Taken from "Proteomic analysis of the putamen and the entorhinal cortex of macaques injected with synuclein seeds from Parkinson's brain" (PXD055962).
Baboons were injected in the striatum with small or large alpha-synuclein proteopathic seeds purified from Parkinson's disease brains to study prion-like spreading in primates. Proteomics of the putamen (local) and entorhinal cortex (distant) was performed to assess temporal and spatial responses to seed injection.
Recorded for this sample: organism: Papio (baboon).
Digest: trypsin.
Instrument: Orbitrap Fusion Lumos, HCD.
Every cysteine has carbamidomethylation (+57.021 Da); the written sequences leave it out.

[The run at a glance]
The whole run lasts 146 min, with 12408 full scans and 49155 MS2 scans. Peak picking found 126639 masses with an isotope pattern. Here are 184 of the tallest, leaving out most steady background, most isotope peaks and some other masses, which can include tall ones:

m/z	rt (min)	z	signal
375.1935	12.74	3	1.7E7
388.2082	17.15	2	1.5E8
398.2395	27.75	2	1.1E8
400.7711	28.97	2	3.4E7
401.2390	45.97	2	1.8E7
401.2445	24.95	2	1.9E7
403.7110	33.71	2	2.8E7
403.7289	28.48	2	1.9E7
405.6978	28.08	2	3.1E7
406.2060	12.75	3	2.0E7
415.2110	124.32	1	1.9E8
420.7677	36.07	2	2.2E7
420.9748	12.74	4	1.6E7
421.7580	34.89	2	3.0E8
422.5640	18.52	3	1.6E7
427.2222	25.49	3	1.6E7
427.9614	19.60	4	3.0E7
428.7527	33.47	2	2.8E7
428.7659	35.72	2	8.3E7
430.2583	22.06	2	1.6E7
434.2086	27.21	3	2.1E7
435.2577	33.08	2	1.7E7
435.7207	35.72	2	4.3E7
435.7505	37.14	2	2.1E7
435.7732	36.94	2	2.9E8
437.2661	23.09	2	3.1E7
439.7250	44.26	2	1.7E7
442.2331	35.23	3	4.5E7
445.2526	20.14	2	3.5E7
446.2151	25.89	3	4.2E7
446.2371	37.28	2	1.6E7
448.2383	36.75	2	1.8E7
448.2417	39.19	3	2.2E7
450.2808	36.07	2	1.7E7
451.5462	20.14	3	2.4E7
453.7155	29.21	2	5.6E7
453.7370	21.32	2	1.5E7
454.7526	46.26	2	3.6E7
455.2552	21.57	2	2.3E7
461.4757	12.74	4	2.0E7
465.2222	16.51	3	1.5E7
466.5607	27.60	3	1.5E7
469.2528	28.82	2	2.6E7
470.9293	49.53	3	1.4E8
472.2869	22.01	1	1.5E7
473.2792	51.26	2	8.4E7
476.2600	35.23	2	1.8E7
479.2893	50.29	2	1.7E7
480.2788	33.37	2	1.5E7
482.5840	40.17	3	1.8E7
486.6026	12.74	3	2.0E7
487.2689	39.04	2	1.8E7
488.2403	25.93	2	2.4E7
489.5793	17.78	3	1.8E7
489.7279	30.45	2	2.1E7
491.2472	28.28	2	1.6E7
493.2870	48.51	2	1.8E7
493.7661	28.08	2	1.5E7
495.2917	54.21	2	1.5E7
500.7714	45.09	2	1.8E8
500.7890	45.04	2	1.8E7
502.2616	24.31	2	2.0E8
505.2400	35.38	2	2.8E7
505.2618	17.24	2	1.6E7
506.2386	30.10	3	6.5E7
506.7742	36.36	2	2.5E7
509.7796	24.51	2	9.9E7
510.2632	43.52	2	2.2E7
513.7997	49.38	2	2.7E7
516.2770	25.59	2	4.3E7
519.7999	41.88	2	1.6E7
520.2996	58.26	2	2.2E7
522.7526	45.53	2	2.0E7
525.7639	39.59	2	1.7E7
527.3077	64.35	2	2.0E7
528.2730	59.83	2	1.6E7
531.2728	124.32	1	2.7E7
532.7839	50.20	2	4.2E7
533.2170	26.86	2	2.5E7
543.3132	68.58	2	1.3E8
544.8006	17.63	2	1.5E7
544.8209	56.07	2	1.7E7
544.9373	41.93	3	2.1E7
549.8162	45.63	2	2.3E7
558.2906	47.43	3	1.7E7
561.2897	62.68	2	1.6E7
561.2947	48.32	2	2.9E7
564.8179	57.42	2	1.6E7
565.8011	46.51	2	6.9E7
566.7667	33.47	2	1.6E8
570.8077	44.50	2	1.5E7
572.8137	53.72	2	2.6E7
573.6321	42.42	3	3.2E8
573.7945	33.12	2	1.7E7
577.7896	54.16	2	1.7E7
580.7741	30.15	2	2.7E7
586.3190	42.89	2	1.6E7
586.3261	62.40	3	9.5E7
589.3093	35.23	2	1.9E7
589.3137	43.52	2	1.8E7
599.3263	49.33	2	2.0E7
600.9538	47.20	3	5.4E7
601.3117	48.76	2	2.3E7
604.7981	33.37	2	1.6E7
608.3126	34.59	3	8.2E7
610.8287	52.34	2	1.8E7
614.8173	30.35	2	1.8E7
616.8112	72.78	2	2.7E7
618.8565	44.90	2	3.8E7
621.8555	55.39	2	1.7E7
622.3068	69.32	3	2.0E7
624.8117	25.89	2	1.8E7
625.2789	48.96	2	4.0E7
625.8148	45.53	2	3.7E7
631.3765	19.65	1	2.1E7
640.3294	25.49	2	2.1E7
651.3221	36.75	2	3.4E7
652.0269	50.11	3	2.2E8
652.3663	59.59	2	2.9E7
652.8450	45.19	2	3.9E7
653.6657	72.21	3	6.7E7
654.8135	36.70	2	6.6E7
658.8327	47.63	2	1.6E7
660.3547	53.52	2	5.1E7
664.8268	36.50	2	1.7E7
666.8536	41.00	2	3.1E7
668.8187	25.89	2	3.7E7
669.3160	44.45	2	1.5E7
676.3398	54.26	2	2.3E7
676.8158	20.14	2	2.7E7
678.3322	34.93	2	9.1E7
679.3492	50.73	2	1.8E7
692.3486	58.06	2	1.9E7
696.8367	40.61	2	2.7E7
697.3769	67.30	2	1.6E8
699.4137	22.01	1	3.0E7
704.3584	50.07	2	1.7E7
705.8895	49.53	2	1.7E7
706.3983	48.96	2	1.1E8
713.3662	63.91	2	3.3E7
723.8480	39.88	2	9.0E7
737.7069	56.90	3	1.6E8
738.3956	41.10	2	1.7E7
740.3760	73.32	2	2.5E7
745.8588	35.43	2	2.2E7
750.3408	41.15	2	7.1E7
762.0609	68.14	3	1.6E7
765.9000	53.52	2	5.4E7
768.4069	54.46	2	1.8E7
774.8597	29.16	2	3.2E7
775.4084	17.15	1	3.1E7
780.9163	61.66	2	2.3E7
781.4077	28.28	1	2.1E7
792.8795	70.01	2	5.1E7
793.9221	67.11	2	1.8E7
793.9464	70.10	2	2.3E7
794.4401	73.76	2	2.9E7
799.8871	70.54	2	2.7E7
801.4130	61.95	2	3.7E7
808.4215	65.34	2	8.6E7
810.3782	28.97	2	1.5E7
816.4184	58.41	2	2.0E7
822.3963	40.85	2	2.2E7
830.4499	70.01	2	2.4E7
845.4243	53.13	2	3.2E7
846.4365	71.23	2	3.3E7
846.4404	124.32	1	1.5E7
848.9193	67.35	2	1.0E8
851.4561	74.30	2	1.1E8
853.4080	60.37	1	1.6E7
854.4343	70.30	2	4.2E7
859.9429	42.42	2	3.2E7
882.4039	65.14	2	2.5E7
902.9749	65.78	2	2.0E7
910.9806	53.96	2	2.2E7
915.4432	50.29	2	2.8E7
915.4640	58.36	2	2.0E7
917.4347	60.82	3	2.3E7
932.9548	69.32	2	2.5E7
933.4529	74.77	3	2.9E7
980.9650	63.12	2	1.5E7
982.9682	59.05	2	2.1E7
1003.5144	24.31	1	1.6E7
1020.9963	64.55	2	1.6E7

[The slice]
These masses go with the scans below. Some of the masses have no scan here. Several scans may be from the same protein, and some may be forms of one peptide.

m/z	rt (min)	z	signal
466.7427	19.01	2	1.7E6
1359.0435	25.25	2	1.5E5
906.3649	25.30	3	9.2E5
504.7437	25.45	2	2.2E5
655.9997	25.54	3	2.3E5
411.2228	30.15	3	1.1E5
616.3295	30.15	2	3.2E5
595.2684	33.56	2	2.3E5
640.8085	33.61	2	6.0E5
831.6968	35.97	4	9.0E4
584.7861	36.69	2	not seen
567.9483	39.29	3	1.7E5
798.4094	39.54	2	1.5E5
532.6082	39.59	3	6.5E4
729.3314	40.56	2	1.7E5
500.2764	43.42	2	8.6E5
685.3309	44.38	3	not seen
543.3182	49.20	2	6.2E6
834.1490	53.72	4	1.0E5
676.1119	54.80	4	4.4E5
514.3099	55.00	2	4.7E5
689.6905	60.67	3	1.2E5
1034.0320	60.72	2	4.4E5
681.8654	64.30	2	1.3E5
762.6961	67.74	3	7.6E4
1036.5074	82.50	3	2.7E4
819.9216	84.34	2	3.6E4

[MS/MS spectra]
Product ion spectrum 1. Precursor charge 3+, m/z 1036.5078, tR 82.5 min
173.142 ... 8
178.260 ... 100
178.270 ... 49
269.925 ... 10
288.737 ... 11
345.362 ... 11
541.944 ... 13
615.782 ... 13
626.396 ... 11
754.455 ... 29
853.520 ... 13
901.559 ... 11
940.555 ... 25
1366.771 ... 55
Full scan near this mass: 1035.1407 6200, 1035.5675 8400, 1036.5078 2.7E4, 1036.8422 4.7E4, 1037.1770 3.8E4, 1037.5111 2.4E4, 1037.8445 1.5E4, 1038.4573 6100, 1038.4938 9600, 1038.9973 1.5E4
Assignments: 626.40 -> y6; 754.46 -> y8; 853.52 -> y9; 940.56 -> y10; 1366.77 -> y14
First choice: MDQFEGPPANYINTYPTDLSVGAGPAILR
Confidence: about even, 60%

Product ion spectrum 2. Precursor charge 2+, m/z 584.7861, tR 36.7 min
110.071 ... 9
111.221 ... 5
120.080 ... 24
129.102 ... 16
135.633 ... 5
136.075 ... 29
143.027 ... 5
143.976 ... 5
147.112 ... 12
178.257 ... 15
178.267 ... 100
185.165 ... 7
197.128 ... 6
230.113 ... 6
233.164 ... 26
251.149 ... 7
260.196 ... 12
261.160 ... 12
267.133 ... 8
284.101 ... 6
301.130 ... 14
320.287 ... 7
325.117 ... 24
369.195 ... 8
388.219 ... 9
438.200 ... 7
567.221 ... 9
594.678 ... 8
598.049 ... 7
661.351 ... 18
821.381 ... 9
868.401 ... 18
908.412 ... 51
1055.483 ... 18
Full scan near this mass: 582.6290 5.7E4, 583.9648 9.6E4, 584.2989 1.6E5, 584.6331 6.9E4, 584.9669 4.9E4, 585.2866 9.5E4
Assignments: 120.08 -> Imm-F; 129.10 -> y1-H2O; 147.11 -> y1; 233.16 -> a2; 260.20 -> y2; 261.16 -> b2; 661.35 -> y7; 821.38 -> y8; 908.41 -> y9; 1055.48 -> y10
First choice: IFSCGADGTLK
Confidence: almost certain, 99%

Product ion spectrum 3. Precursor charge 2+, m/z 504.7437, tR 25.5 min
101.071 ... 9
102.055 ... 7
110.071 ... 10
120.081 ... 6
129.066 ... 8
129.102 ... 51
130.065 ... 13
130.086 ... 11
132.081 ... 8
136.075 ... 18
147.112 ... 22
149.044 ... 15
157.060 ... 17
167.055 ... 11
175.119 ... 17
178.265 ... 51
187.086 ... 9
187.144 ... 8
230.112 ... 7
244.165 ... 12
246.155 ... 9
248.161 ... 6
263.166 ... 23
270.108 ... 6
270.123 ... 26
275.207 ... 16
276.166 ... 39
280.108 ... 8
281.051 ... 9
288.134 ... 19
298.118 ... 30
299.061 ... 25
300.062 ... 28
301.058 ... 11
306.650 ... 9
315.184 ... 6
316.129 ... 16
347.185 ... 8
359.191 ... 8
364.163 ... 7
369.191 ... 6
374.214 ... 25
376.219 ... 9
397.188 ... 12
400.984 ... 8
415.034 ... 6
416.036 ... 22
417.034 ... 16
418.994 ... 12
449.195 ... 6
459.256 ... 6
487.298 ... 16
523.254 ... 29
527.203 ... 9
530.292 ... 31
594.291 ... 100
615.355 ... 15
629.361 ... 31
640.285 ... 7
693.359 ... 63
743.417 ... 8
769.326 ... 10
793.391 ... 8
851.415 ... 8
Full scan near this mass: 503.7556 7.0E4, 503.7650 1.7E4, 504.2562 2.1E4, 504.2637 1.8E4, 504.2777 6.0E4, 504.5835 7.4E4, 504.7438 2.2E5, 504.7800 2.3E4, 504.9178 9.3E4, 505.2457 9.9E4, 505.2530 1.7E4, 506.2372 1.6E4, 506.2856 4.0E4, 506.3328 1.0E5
Assignments: 101.07 -> Imm-Q; 102.06 -> a1; 129.10 -> y1-H2O; 130.09 -> y1-NH3; 147.11 -> y1; 248.16 -> y2; 288.13 -> a2; 298.12 -> b2-H2O; 315.18 -> y6-CH4SO^2; 316.13 -> b2; 347.19 -> y6^2; 359.19 -> y3-NH3; 376.22 -> y3; 397.19 -> b3-H2O; 459.26 -> y4-CH4SO; 523.25 -> y4; 530.29 -> y5-CH4SO; 594.29 -> y5; 629.36 -> y6-CH4SO; 693.36 -> y6
First choice: EWVAM[Oxidation]QTK
Confidence: almost certain, 99%

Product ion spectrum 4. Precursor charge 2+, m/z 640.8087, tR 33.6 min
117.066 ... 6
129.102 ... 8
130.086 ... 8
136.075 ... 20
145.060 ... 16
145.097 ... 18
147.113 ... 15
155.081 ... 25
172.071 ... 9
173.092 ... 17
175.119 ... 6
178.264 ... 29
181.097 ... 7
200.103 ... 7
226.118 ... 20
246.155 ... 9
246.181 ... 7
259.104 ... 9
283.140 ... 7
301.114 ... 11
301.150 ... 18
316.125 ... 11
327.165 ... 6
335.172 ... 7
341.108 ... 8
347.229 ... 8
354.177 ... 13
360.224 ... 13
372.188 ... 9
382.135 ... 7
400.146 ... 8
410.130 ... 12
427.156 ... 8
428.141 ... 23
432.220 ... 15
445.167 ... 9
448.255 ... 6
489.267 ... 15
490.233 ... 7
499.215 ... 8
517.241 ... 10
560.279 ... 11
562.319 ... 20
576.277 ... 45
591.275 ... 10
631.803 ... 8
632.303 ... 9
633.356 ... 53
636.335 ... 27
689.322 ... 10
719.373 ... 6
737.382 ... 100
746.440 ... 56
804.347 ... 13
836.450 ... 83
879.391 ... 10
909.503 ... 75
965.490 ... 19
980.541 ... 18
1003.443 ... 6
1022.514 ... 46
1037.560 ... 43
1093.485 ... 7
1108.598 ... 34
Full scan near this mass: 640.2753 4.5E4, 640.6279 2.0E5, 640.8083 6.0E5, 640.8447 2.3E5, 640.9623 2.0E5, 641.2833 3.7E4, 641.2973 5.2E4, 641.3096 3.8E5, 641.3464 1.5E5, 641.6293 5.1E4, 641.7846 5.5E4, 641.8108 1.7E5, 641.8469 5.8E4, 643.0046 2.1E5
Assignments: 117.07 -> a2; 129.10 -> y1-H2O; 130.09 -> y1-NH3; 145.06 -> b2; 147.11 -> y1; 246.18 -> y2; 259.10 -> b3; 301.11 -> internal-NGE; 316.13 -> b4; 360.22 -> y3; 427.16 -> b5-H2O; 428.14 -> b5-NH3; 445.17 -> b5; 489.27 -> y4; 490.23 -> internal-FENV; 631.80 -> prec-H2O^2; 632.30 -> prec-H2O^2 iso1; 636.34 -> y5; 719.37 -> y6-H2O; 737.38 -> y6; 836.45 -> y7; 965.49 -> y8; 1022.51 -> y9
First choice: SGNGEVTFENVK
Confidence: almost certain, 99%
Likely also present: ATAGAYIASQTVK, charge 2, m/z 640.84; its peaks: 173.09 -> b2; 301.15 -> b4; 347.23 -> y3; 372.19 -> b5; 562.32 -> y5; 633.36 -> y6; 746.44 -> y7; 909.50 -> y8; 980.54 -> y9; 1037.56 -> y10; 1108.60 -> y11

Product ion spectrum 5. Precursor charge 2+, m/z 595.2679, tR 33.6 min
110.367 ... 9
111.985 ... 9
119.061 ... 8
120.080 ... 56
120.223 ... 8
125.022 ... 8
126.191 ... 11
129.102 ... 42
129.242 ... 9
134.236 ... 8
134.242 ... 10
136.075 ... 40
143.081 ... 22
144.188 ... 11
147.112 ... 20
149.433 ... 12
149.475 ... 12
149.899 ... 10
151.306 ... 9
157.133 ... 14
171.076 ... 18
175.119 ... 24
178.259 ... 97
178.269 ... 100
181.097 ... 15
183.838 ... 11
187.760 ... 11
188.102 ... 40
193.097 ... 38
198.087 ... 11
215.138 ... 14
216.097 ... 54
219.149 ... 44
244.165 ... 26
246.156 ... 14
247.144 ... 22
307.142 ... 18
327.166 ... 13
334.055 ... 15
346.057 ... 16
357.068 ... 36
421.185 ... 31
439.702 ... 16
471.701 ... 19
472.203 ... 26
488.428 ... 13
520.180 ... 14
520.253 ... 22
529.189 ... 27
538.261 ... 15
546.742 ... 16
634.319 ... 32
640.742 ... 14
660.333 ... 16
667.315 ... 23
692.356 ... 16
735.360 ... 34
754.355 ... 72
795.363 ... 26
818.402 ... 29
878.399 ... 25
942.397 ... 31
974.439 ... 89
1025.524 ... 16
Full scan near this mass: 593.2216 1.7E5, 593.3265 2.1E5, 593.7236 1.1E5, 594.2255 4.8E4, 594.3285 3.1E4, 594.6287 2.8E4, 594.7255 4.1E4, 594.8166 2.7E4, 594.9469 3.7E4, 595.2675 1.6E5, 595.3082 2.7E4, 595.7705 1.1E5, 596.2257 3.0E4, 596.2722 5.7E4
Assignments: 120.08 -> Imm-F; 129.10 -> y1-H2O; 136.08 -> Imm-Y; 147.11 -> y1; 188.10 -> a2; 198.09 -> b2-H2O; 216.10 -> b2; 307.14 -> y2; 421.19 -> y3; 520.25 -> y4; 667.32 -> y5; 754.36 -> y6; 974.44 -> y8
First choice: NTGYSFVNCK
Confidence: almost certain, 99%

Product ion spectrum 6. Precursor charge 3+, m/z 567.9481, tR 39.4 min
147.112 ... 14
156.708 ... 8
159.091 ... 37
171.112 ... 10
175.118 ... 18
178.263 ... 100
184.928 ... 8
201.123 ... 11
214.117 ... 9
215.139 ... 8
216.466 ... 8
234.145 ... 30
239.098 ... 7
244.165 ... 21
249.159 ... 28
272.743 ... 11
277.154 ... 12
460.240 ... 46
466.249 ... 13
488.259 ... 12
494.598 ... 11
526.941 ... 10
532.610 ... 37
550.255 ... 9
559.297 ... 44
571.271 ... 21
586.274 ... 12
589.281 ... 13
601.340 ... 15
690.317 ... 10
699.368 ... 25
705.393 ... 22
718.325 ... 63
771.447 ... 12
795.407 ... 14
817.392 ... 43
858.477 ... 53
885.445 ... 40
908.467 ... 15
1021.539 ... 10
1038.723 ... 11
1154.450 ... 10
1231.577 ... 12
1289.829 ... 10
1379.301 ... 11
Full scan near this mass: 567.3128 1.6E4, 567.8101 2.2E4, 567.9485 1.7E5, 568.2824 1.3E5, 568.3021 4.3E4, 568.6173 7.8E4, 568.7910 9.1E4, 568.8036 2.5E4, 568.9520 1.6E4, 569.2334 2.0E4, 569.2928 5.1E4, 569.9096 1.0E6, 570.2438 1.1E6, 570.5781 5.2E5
Assignments: 147.11 -> y1; 159.09 -> Imm-W; 214.12 -> b2; 234.15 -> y2; 460.24 -> y4; 571.27 -> y5-H2O; 589.28 -> y5; 699.37 -> b6; 718.33 -> y6; 817.39 -> y7; 885.45 -> b7; 1231.58 -> y10
First choice: VNEKDIWVEEPESK
Confidence: almost certain, 99%

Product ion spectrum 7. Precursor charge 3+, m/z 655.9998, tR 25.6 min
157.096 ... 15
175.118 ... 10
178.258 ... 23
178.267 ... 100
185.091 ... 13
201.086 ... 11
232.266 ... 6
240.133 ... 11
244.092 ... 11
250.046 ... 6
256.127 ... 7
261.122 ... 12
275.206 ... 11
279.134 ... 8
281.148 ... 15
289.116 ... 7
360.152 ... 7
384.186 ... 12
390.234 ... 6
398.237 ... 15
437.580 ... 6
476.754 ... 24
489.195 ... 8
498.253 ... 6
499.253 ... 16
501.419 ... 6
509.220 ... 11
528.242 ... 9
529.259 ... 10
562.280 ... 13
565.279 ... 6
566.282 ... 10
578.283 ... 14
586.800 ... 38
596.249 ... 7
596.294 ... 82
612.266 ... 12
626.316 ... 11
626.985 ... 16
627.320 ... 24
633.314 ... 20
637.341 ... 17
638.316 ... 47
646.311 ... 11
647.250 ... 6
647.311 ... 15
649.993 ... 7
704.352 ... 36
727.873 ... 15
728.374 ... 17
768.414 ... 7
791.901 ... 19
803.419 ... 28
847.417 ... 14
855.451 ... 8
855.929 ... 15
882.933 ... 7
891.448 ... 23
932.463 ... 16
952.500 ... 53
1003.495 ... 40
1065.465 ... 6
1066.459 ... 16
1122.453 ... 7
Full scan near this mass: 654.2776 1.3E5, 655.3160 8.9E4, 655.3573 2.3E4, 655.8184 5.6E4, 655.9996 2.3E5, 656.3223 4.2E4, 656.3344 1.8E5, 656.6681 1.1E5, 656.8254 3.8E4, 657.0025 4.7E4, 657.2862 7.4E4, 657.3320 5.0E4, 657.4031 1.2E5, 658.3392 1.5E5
Assignments: 157.10 -> a2; 185.09 -> b2; 256.13 -> b3; 384.19 -> b4; 398.24 -> y4; 476.75 -> y9^2; 626.99 -> y18^3; 627.32 -> y18^3 iso1; 638.32 -> y6-NH3; 649.99 -> prec-H2O^3; 727.87 -> y14^2; 728.37 -> y14^2 iso1; 768.41 -> y7; 791.90 -> y15^2; 847.42 -> y16-NH3^2; 855.45 -> y8; 855.93 -> y16^2; 882.93 -> y17-NH3^2; 891.45 -> y17^2; 952.50 -> y9
First choice: SPAQQTGSEKPSLEQPGPK
Confidence: highly likely, 90%

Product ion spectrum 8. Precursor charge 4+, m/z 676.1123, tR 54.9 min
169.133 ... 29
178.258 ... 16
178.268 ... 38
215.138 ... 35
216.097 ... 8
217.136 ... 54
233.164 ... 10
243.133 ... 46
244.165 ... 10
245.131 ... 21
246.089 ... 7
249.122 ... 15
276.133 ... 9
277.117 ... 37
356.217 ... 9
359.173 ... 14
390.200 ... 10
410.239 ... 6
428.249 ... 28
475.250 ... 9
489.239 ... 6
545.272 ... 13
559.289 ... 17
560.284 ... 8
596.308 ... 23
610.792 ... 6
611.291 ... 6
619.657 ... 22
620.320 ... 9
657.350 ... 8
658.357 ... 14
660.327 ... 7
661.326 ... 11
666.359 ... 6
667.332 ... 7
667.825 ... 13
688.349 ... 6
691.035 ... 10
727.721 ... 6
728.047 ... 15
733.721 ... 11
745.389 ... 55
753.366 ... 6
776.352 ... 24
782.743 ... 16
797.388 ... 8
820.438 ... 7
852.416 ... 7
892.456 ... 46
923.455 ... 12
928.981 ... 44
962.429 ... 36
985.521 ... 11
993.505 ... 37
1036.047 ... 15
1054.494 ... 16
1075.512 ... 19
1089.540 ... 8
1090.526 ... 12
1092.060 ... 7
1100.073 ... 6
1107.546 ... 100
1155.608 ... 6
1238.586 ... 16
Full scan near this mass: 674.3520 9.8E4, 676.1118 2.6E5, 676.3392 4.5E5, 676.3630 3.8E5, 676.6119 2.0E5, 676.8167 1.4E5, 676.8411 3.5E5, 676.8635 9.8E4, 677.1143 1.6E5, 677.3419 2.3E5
Assignments: 215.14 -> a2; 243.13 -> b2; 356.22 -> b3; 390.20 -> internal-EIF; 475.25 -> y5; 596.31 -> y12^2; 619.66 -> y18^3; 657.35 -> y19^3; 660.33 -> y7; 666.36 -> internal-PVREPS; 688.35 -> y14^2; 691.04 -> y20^3; 733.72 -> y21^3; 782.74 -> y22^3; 797.39 -> y8; 820.44 -> y23^3; 892.46 -> y9-H2O; 928.98 -> y18^2; 985.52 -> y19^2; 1036.05 -> y20^2; 1100.07 -> y21^2
First choice: IEIFQTLPVREPSPPSIHGQPSSGK
Confidence: highly likely, 90%
Likely also present: IMNTFSVMPSPK, charge 2, m/z 676.34; its peaks: 244.17 -> y2; 245.13 -> b2; 359.17 -> b3; 428.25 -> y4; 559.29 -> y5; 658.36 -> y6; 745.39 -> y7; 993.51 -> y9; 1107.55 -> y10; 1238.59 -> y11

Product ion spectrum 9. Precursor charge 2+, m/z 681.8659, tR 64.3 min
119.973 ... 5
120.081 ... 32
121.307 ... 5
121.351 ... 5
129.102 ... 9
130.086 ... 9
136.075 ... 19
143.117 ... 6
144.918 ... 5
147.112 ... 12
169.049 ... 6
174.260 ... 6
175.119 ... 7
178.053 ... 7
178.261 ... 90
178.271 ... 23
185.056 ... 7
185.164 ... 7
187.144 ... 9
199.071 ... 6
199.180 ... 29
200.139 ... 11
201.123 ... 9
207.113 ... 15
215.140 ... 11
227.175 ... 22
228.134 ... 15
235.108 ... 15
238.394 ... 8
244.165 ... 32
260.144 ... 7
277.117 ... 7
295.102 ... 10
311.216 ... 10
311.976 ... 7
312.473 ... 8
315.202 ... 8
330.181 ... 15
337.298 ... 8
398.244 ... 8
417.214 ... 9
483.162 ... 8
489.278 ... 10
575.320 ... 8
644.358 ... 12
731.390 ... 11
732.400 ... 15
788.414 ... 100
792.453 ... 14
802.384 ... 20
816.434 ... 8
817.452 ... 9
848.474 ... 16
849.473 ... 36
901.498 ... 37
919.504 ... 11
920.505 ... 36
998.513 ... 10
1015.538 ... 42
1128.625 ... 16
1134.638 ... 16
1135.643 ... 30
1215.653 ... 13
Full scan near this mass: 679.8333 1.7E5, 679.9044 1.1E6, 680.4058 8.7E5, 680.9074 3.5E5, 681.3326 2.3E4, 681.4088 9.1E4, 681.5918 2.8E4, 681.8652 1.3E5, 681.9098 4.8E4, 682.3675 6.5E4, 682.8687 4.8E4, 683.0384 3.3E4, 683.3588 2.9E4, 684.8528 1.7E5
Assignments: 120.08 -> Imm-F; 129.10 -> y1-H2O; 130.09 -> y1-NH3; 147.11 -> y1; 207.11 -> a2; 235.11 -> b2; 244.17 -> y2; 315.20 -> y3; 330.18 -> b3-H2O; 575.32 -> b5; 644.36 -> y6; 731.39 -> y7; 788.41 -> y8; 901.50 -> y9; 998.51 -> y10-NH3; 1015.54 -> y10; 1128.63 -> y11; 1215.65 -> y12
First choice: FSLNLGSITDAPK
Confidence: almost certain, 99%

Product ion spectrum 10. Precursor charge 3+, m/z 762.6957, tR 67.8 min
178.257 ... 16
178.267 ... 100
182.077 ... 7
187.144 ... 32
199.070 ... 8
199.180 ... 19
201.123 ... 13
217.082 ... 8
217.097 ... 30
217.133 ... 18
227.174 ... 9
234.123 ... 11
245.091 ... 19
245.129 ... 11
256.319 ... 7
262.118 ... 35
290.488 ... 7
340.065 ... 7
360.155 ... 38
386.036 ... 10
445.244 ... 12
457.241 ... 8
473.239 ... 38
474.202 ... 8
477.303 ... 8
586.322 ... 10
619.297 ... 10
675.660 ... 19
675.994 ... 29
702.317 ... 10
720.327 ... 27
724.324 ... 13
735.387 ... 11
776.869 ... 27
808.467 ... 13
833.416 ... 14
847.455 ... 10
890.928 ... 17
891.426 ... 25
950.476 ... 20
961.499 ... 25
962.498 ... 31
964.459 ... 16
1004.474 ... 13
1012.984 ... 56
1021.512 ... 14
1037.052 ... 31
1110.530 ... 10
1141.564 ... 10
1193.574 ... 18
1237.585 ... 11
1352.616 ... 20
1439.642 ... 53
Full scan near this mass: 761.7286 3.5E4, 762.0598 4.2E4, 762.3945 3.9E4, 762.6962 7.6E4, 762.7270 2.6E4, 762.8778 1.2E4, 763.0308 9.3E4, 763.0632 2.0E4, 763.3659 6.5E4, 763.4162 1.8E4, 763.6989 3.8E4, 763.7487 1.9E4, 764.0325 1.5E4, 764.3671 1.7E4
Assignments: 234.12 -> a2; 245.09 -> b2-NH3; 262.12 -> b2; 360.16 -> internal-PFD; 473.24 -> internal-PFDL; 477.30 -> y4; 586.32 -> internal-PFDLI; 619.30 -> y11^2; 675.66 -> y18^3; 675.99 -> y18^3 iso1; 720.33 -> y13^2; 735.39 -> y6; 776.87 -> y14^2; 833.42 -> y15^2; 890.93 -> y16^2; 891.43 -> y16^2 iso1; 950.48 -> y8; 964.46 -> y17^2; 1012.98 -> y18^2; 1021.51 -> y9; 1237.59 -> y11; 1352.62 -> y12; 1439.64 -> y13
First choice: FNPFDLISDSEASQEETTKK
Confidence: almost certain, 99%

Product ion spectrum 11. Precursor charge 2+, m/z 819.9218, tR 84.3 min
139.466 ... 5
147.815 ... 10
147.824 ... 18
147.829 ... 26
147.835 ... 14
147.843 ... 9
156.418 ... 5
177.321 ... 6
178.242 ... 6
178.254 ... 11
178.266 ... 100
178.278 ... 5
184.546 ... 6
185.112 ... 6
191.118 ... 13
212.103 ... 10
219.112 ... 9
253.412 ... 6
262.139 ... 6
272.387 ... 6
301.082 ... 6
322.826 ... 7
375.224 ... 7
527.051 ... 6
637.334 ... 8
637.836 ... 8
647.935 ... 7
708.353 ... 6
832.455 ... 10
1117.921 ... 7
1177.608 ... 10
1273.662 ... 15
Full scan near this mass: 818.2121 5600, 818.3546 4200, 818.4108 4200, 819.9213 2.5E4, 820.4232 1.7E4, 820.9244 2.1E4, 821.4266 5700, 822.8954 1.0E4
Assignments: 191.12 -> a2; 219.11 -> b2; 262.14 -> y2; 375.22 -> y3; 637.33 -> y11^2; 637.84 -> y11^2 iso1; 832.46 -> y7; 1273.66 -> y11
First choice: AFFPNMVNMIVLDK
Confidence: highly likely, 90%

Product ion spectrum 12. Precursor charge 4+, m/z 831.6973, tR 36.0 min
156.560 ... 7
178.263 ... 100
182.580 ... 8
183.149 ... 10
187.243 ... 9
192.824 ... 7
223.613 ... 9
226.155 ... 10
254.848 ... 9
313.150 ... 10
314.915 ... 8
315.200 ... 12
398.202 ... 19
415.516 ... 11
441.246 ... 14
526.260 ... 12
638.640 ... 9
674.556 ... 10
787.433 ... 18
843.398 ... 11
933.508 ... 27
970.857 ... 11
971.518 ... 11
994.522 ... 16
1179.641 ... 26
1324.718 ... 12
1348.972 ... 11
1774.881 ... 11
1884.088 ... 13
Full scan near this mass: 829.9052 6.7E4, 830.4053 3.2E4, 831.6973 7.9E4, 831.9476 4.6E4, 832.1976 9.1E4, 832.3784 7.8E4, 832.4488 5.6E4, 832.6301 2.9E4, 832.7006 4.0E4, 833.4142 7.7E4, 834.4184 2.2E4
Assignments: 313.15 -> internal-QSP; 315.20 -> y3; 398.20 -> b4; 441.25 -> internal-LAQQ; 526.26 -> b5; 787.43 -> y8; 933.51 -> y28^3; 1179.64 -> y23^2; 1324.72 -> y13
First choice: TPAQQPGSAKPPTQQVGTPKPLAQQSGLQSPAK
Confidence: about even, 60%

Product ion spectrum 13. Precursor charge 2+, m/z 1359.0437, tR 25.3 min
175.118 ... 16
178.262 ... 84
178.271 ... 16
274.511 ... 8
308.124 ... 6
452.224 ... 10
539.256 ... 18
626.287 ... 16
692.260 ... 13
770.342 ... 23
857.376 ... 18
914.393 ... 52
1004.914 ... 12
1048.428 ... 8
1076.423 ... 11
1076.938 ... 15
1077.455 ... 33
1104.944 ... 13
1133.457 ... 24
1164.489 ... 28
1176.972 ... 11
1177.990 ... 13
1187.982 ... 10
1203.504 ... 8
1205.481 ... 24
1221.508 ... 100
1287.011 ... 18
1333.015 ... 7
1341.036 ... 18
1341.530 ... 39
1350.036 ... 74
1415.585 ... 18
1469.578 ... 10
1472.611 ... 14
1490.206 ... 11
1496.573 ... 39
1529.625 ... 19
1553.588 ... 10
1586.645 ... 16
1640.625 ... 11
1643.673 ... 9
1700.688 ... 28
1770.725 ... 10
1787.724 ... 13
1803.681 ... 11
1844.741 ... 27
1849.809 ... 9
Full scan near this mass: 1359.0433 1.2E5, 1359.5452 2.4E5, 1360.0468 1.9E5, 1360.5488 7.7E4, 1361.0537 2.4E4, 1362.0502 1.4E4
Assignments: 175.12 -> y1; 308.12 -> b3; 452.22 -> y4; 539.26 -> y5; 626.29 -> y6; 692.26 -> b9-H2O; 770.34 -> y8; 857.38 -> y9; 914.39 -> y10; 1076.42 -> y25^2; 1077.46 -> y11; 1104.94 -> y26^2; 1164.49 -> y12; 1176.97 -> y28^2; 1203.50 -> y13-H2O; 1205.48 -> y29^2; 1221.51 -> y13; 1287.01 -> y30^2; 1350.04 -> prec-H2O^2; 1415.59 -> y15; 1472.61 -> y16; 1496.57 -> b19; 1529.63 -> y17; 1553.59 -> b20; 1586.65 -> y18; 1640.63 -> b21; 1643.67 -> y19; 1700.69 -> y20; 1787.72 -> y21; 1803.68 -> b22; 1844.74 -> y22
First choice: GSYGSGGGSYGSGGGGGGHGSYGSGSSSGGYR
Confidence: almost certain, 99%

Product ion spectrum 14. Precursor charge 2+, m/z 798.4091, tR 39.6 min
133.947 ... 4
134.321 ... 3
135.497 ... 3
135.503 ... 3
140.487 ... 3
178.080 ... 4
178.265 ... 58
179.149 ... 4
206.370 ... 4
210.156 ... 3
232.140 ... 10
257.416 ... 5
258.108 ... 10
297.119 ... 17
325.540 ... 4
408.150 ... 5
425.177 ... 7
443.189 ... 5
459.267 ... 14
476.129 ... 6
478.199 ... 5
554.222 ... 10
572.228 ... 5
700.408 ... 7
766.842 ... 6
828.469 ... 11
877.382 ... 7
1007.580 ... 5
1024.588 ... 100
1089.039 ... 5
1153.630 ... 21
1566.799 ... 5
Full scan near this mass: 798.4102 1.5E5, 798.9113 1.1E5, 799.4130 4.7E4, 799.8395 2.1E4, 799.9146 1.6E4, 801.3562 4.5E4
Assignments: 232.14 -> y2; 258.11 -> internal-QE; 297.12 -> b3-H2O; 425.18 -> b4-H2O; 443.19 -> b4; 459.27 -> y5; 554.22 -> b5-H2O; 572.23 -> b5; 700.41 -> y7; 828.47 -> y8; 1024.59 -> y10; 1153.63 -> y11
First choice: EGQQEPVQQLGAVGR
Confidence: highly likely, 90%

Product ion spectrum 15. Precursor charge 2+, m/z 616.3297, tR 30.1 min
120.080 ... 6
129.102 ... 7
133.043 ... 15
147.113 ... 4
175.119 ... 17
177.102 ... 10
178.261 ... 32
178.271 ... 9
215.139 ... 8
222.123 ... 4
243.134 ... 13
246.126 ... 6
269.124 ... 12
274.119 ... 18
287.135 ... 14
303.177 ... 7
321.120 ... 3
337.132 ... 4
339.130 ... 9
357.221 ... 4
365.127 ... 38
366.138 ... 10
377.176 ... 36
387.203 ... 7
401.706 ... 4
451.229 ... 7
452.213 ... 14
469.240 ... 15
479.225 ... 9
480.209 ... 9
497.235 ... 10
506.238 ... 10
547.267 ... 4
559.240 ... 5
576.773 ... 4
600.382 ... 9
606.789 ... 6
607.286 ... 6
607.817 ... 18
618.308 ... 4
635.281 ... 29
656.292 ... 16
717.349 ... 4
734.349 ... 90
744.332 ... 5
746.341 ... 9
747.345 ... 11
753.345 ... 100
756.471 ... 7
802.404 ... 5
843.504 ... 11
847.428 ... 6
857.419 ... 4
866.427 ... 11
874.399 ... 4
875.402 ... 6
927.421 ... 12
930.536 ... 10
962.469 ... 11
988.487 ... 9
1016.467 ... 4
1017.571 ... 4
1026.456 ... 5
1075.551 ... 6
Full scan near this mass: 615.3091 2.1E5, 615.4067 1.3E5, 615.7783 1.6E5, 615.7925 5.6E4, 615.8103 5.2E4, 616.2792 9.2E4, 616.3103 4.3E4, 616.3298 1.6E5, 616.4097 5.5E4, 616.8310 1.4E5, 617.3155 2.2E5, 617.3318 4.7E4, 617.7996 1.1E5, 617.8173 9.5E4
Assignments: 175.12 -> y1; 607.82 -> prec-NH3^2; 962.47 -> y8; 1075.55 -> y9
First choice: RLPENLYNGR
Confidence: highly likely, 90%
Likely also present: GFCLPPHCSR, charge 2, m/z 615.78; its peaks: 365.13 -> b3; 559.24 -> y4; 656.29 -> y5; 753.35 -> y6; 866.43 -> y7; 1026.46 -> y8

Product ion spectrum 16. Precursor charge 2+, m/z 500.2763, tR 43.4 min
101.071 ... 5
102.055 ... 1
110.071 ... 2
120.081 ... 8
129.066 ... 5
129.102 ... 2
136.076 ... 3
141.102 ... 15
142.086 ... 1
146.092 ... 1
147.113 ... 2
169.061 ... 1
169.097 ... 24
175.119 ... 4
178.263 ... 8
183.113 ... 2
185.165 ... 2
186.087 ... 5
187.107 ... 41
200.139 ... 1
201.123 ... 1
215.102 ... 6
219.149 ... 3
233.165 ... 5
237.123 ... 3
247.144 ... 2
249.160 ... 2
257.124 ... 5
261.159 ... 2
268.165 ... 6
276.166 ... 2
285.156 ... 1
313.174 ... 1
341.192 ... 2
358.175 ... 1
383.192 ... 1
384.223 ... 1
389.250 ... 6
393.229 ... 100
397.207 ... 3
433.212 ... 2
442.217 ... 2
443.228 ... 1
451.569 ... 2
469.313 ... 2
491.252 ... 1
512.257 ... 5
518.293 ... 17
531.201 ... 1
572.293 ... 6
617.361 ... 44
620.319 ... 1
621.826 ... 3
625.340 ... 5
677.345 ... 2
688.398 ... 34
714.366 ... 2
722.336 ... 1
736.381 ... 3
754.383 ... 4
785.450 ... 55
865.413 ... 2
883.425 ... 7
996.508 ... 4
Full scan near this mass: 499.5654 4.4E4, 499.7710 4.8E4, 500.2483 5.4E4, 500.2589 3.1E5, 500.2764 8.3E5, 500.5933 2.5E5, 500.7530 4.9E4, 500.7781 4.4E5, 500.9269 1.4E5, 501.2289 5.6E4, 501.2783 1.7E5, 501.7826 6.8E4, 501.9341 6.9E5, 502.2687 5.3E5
Assignments: 102.06 -> Imm-E; 141.10 -> internal-PA-CO; 169.10 -> internal-PA; 175.12 -> y1; 187.11 -> a2; 215.10 -> b2; 268.17 -> internal-VPA; 276.17 -> y2; 383.19 -> b4; 384.22 -> y7-H2O^2; 389.25 -> y3; 393.23 -> y7^2; 397.21 -> internal-PAVE; 518.29 -> y4; 617.36 -> y5; 688.40 -> y6; 785.45 -> y7
First choice: DVPAVEITR
Confidence: almost certain, 99%

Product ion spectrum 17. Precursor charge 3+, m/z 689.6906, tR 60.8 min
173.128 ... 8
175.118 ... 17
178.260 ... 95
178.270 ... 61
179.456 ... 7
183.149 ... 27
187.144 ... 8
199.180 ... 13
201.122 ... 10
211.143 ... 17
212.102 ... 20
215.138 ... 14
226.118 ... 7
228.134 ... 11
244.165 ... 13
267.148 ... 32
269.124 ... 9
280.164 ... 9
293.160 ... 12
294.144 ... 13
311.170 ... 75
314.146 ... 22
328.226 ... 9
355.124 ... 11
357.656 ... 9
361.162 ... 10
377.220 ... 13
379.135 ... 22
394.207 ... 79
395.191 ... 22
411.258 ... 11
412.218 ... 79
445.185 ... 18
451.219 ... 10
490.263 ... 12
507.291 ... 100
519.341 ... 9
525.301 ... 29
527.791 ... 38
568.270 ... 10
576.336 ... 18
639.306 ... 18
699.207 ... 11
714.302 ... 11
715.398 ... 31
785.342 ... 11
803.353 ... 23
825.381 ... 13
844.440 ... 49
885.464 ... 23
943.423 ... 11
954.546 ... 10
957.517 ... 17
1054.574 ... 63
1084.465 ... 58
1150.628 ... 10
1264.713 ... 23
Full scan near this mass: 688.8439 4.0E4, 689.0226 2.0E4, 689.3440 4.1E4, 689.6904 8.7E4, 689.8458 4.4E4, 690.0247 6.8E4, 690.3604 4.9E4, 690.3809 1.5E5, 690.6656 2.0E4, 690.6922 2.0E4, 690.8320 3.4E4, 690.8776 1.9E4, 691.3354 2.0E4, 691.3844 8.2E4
Assignments: 244.17 -> y2; 527.79 -> y10^2; 714.30 -> b8-H2O; 715.40 -> y7; 785.34 -> b9-H2O; 803.35 -> b9; 844.44 -> y8; 957.52 -> y9; 1054.57 -> y10; 1150.63 -> y11-NH3; 1264.71 -> y12
First choice: ATESGAQSAPLPIEGVDISPK
Confidence: highly likely, 90%

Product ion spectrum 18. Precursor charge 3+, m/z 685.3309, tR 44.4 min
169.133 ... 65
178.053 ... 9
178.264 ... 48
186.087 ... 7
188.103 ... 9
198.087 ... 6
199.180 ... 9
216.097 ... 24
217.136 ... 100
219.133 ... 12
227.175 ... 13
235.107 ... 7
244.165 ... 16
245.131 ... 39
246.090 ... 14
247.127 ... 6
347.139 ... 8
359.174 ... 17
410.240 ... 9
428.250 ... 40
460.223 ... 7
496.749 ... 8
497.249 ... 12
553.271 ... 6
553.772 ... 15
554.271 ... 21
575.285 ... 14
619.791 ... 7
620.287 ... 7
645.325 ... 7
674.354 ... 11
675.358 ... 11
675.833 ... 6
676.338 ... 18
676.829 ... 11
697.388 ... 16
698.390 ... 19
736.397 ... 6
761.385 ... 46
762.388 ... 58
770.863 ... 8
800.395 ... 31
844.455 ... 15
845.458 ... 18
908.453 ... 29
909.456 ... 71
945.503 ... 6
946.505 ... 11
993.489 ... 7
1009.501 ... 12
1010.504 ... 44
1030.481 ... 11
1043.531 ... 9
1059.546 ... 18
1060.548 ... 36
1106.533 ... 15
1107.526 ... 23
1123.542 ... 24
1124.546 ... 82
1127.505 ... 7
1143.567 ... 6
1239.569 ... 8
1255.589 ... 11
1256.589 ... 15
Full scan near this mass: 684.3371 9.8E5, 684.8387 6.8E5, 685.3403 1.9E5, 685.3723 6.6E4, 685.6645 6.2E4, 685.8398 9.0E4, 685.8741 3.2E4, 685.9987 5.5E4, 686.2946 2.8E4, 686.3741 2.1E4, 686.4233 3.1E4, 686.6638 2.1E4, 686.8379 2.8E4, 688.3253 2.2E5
Assignments: 553.27 -> b6-H2O; 645.33 -> y5; 770.86 -> y14^2; 1127.51 -> y9; 1143.57 -> b12-H2O
First choice: LSNAQGVVSAFSTM[Oxidation]M[Oxidation]SVHR
Confidence: about even, 60%

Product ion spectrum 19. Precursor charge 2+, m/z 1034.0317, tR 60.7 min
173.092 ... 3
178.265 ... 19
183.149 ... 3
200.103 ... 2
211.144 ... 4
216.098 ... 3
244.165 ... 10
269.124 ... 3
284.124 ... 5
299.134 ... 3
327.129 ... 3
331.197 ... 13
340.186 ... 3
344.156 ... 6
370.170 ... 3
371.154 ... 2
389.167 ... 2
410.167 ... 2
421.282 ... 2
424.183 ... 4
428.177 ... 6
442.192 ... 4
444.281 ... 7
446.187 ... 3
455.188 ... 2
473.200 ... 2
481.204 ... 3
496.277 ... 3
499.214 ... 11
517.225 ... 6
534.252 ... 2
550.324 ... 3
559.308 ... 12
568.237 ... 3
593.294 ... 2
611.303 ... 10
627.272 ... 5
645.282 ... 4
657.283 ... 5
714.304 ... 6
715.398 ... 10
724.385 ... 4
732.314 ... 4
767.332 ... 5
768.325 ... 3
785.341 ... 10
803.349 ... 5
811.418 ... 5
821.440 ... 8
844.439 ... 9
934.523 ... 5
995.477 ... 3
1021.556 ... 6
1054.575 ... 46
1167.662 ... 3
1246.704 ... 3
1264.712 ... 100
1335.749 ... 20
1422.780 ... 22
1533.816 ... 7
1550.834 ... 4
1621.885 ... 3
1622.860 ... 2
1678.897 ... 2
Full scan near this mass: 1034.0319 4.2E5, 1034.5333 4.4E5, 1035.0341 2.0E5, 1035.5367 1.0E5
Same neutral mass as scan 17, at another charge and at about the same time. Shared peaks include scan 17's b9, y2, y7, y8, y10 and y12.
Assignments: 173.09 -> b2; 183.15 -> internal-PL-CO; 200.10 -> internal-AQ; 211.14 -> internal-PL; 216.10 -> internal-QS; 244.17 -> y2; 284.12 -> b3-H2O; 331.20 -> y3; 340.19 -> internal-PIE; 344.16 -> internal-SGAQ; 371.15 -> b4-H2O; 389.17 -> b4; 421.28 -> internal-PLPI; 428.18 -> b5-H2O; 444.28 -> y4; 446.19 -> b5; 496.28 -> internal-PIEGV; 499.21 -> b6-H2O; 517.23 -> b6; 550.32 -> internal-PLPIE; 559.31 -> y5; 611.30 -> internal-PIEGVD; 627.27 -> b7-H2O; 645.28 -> b7; 714.30 -> b8-H2O; 715.40 -> y7; 732.31 -> b8; 785.34 -> b9-H2O; 803.35 -> b9; 844.44 -> y8; 995.48 -> b11-H2O; 1054.58 -> y10; 1167.66 -> y11; 1246.70 -> y12-H2O; 1264.71 -> y12; 1335.75 -> y13; 1422.78 -> y14; 1533.82 -> y15-NH3; 1550.83 -> y15; 1621.89 -> y16; 1678.90 -> y17
First choice: ATESGAQSAPLPIEGVDISPK
Confidence: almost certain, 99%

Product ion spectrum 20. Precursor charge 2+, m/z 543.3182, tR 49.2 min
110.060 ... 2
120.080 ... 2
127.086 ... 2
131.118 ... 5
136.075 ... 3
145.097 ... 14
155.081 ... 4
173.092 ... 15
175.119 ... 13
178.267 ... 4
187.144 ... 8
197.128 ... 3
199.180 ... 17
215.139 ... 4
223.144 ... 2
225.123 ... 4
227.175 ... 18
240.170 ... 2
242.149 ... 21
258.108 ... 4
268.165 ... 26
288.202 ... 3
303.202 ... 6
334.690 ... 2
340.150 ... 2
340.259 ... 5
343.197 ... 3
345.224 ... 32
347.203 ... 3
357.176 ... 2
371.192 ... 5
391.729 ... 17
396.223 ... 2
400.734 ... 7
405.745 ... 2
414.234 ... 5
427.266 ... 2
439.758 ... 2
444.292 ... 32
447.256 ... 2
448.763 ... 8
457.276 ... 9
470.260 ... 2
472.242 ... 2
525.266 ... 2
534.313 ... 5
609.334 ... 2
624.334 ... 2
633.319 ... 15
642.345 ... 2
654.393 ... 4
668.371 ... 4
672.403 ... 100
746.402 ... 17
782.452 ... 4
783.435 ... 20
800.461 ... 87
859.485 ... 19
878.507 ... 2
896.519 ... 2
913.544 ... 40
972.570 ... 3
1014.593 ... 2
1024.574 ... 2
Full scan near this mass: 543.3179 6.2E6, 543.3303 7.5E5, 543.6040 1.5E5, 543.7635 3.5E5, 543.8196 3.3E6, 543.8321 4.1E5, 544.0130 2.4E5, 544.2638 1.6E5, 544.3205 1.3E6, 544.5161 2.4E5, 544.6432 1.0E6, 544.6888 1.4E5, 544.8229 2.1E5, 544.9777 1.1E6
Assignments: 145.10 -> a2; 155.08 -> b2-H2O; 173.09 -> b2; 175.12 -> y1; 187.14 -> internal-TL-CO; 197.13 -> internal-TL-H2O; 215.14 -> internal-TL; 242.15 -> internal-LQ; 258.11 -> internal-QE; 268.17 -> b3-H2O; 288.20 -> y2; 343.20 -> internal-TLQ; 345.22 -> y3; 357.18 -> internal-QEV; 371.19 -> internal-LQE; 391.73 -> y7-H2O^2; 396.22 -> b4-H2O; 400.73 -> y7^2; 414.23 -> b4; 427.27 -> y4-NH3; 444.29 -> y4; 448.76 -> y8-NH3^2; 457.28 -> y8^2; 470.26 -> internal-LQEV; 472.24 -> internal-TLQE; 525.27 -> b5-H2O; 534.31 -> prec-H2O^2; 624.33 -> b6-H2O; 642.35 -> b6; 654.39 -> y6-H2O; 672.40 -> y6; 782.45 -> y7-H2O; 783.44 -> y7-NH3; 800.46 -> y7; 896.52 -> y8-NH3; 913.54 -> y8; 1014.59 -> y9
First choice: ATLQEVVGIR
Confidence: almost certain, 99%

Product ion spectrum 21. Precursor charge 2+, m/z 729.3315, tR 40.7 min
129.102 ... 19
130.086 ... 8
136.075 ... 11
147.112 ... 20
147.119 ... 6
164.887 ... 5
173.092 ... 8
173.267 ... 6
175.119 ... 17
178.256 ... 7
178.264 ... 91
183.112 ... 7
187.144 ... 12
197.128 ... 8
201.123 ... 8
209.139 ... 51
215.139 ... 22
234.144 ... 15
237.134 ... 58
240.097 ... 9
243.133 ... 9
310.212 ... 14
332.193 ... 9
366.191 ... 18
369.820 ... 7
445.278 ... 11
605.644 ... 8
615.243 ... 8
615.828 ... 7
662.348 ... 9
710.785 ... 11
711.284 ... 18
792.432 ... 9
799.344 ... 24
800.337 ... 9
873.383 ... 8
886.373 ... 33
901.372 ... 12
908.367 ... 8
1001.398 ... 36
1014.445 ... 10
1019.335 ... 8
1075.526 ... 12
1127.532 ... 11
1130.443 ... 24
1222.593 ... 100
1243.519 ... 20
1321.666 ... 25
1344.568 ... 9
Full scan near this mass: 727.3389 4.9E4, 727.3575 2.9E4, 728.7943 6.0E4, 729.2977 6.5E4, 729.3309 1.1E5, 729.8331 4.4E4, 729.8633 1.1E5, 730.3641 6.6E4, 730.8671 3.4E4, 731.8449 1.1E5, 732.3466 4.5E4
Assignments: 136.08 -> Imm-Y; 175.12 -> y1; 187.14 -> a2; 197.13 -> b2-H2O; 215.14 -> b2; 310.21 -> b3-H2O; 799.34 -> y6; 886.37 -> y7; 1001.40 -> y8; 1130.44 -> y9; 1243.52 -> y10; 1344.57 -> y11
First choice: LTLEDSGTYE[Methyl]CR
Confidence: highly likely, 85%

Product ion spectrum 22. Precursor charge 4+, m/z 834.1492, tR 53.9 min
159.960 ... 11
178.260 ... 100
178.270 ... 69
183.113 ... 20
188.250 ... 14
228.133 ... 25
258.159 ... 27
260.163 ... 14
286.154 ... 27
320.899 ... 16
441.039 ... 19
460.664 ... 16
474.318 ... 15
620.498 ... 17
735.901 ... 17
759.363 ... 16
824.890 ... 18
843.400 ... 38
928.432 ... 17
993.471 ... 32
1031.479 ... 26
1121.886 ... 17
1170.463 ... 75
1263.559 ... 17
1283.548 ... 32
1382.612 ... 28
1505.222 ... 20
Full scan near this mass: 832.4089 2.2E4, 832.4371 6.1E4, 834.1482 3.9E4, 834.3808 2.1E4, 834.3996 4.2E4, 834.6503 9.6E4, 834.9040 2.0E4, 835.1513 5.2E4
Assignments: 228.13 -> b2; 759.36 -> b14-H2O^2; 824.89 -> b15^2; 843.40 -> y13^2; 993.47 -> y25^3; 1263.56 -> y21-H2O^2; 1382.61 -> y23-H2O^2; 1505.22 -> b26-H2O^2
First choice: LNQPVTHVDQSSDNIIIETLNHEHYECK
Confidence: about even, 60%

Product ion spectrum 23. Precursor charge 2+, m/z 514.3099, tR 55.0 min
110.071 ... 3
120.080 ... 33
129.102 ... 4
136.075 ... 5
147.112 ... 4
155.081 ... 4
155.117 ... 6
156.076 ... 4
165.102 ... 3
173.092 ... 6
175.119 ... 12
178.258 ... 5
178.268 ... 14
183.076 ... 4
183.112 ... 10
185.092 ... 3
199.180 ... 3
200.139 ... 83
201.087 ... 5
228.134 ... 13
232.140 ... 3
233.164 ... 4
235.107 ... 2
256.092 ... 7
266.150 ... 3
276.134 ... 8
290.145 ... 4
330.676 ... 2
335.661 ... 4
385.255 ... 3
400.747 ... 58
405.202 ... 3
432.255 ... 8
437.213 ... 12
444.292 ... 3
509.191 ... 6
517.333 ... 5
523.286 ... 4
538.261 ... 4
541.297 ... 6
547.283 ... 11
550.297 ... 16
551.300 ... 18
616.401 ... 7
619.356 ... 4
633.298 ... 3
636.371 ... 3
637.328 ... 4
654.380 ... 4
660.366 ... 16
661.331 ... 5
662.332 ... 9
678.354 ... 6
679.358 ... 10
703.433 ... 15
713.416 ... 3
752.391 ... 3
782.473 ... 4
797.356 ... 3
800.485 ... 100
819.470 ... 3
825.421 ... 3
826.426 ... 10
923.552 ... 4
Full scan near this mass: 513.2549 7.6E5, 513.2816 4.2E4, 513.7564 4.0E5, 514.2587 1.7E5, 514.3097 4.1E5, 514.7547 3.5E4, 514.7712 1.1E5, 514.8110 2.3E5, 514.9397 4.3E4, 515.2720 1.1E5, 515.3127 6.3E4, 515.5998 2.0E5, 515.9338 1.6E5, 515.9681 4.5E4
Assignments: 129.10 -> y1-H2O; 147.11 -> y1; 185.09 -> internal-PS; 200.14 -> a2; 228.13 -> b2; 400.75 -> y8^2; 517.33 -> y5; 541.30 -> internal-PSVSGL; 616.40 -> y6; 637.33 -> b7-H2O; 703.43 -> y7; 782.47 -> y8-H2O; 800.49 -> y8
First choice: NLPSVSGLLK
Confidence: almost certain, 99%
Likely also present: EAFQLFDR, charge 2, m/z 513.26; its peaks: 175.12 -> y1; 201.09 -> b2; 290.15 -> y2; 437.21 -> y3; 550.30 -> y4; 678.35 -> y5; 825.42 -> y6

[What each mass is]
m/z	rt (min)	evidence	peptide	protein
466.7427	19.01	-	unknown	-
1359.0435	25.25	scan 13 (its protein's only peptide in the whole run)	GSYGSGGGSYGSGGGGGGHGSYGSGSSSGGYR	KRT1 (or a close relative) (rests on one peptide)
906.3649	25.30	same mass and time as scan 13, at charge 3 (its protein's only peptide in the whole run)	GSYGSGGGSYGSGGGGGGHGSYGSGSSSGGYR	KRT1 (or a close relative) (rests on one peptide)
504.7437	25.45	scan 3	EWVAM[Oxidation]QTK	Cytochrome c oxidase subunit 4 isoform 1, mitochondrial (A0A8I5NLI3)
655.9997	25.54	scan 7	SPAQQTGSEKPSLEQPGPK	PCLO
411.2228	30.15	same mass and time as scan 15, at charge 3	RLPENLYNGR	Cytochrome b-c1 complex subunit 7 (A0A2I3MSB6)
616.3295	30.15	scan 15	RLPENLYNGR	Cytochrome b-c1 complex subunit 7 (A0A2I3MSB6)
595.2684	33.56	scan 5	NTGYSFVNCK	TSFM
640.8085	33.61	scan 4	SGNGEVTFENVK	SLC25A12
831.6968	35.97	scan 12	TPAQQPGSAKPPTQQVGTPKPLAQQSGLQSPAK (uncertain)	PCLO, if the peptide is right
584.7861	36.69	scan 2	IFSCGADGTLK	RAVE complex protein Rav1 C-terminal domain-containing protein (A0A8I5NC54)
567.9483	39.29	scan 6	VNEKDIWVEEPESK	MAOA
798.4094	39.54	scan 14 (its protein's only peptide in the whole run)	EGQQEPVQQLGAVGR	Ig-like domain-containing protein (A0A8I5NK83) (rests on one peptide)
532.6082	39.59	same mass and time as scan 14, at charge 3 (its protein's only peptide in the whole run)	EGQQEPVQQLGAVGR	Ig-like domain-containing protein (A0A8I5NK83) (rests on one peptide)
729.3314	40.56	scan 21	LTLEDSGTYE[Methyl]CR	NPTN
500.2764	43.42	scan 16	DVPAVEITR	MAOA
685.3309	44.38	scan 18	LSNAQGVVSAFSTM[Oxidation]M[Oxidation]SVHR (uncertain)	ATP synthase peripheral stalk subunit OSCP, mitochondrial (A0A096NJ86), if the peptide is right
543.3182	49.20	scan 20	ATLQEVVGIR	IGSF8
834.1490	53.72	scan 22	LNQPVTHVDQSSDNIIIETLNHEHYECK (uncertain)	MAOA, if the peptide is right
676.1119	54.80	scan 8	IEIFQTLPVREPSPPSIHGQPSSGK	NCAM2
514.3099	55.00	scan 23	NLPSVSGLLK	MAOA
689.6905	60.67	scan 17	ATESGAQSAPLPIEGVDISPK	FKBP4
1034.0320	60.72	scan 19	ATESGAQSAPLPIEGVDISPK	FKBP4
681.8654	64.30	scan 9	FSLNLGSITDAPK	PCLO
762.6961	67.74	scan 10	FNPFDLISDSEASQEETTKK	PCLO
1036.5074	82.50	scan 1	MDQFEGPPANYINTYPTDLSVGAGPAILR (uncertain)	RAVE complex protein Rav1 C-terminal domain-containing protein (A0A8I5NC54), if the peptide is right
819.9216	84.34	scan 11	AFFPNMVNMIVLDK	PADI2

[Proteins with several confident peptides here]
- Scans 6, 16 and 23: 3 peptides of Amine oxidase (MAOA, A0A096P0Q6, Papio anubis). These scans cover residues 914-936 and 942-951 of its 976 residues. Scan 22 may belong here too.
- Scans 7, 9 and 10: 3 peptides of Protein piccolo (PCLO, A0A8I5NH78, Papio anubis). These scans cover residues 173-192, 371-389 and 873-885 of its 5171 residues. Scan 12 may belong here too.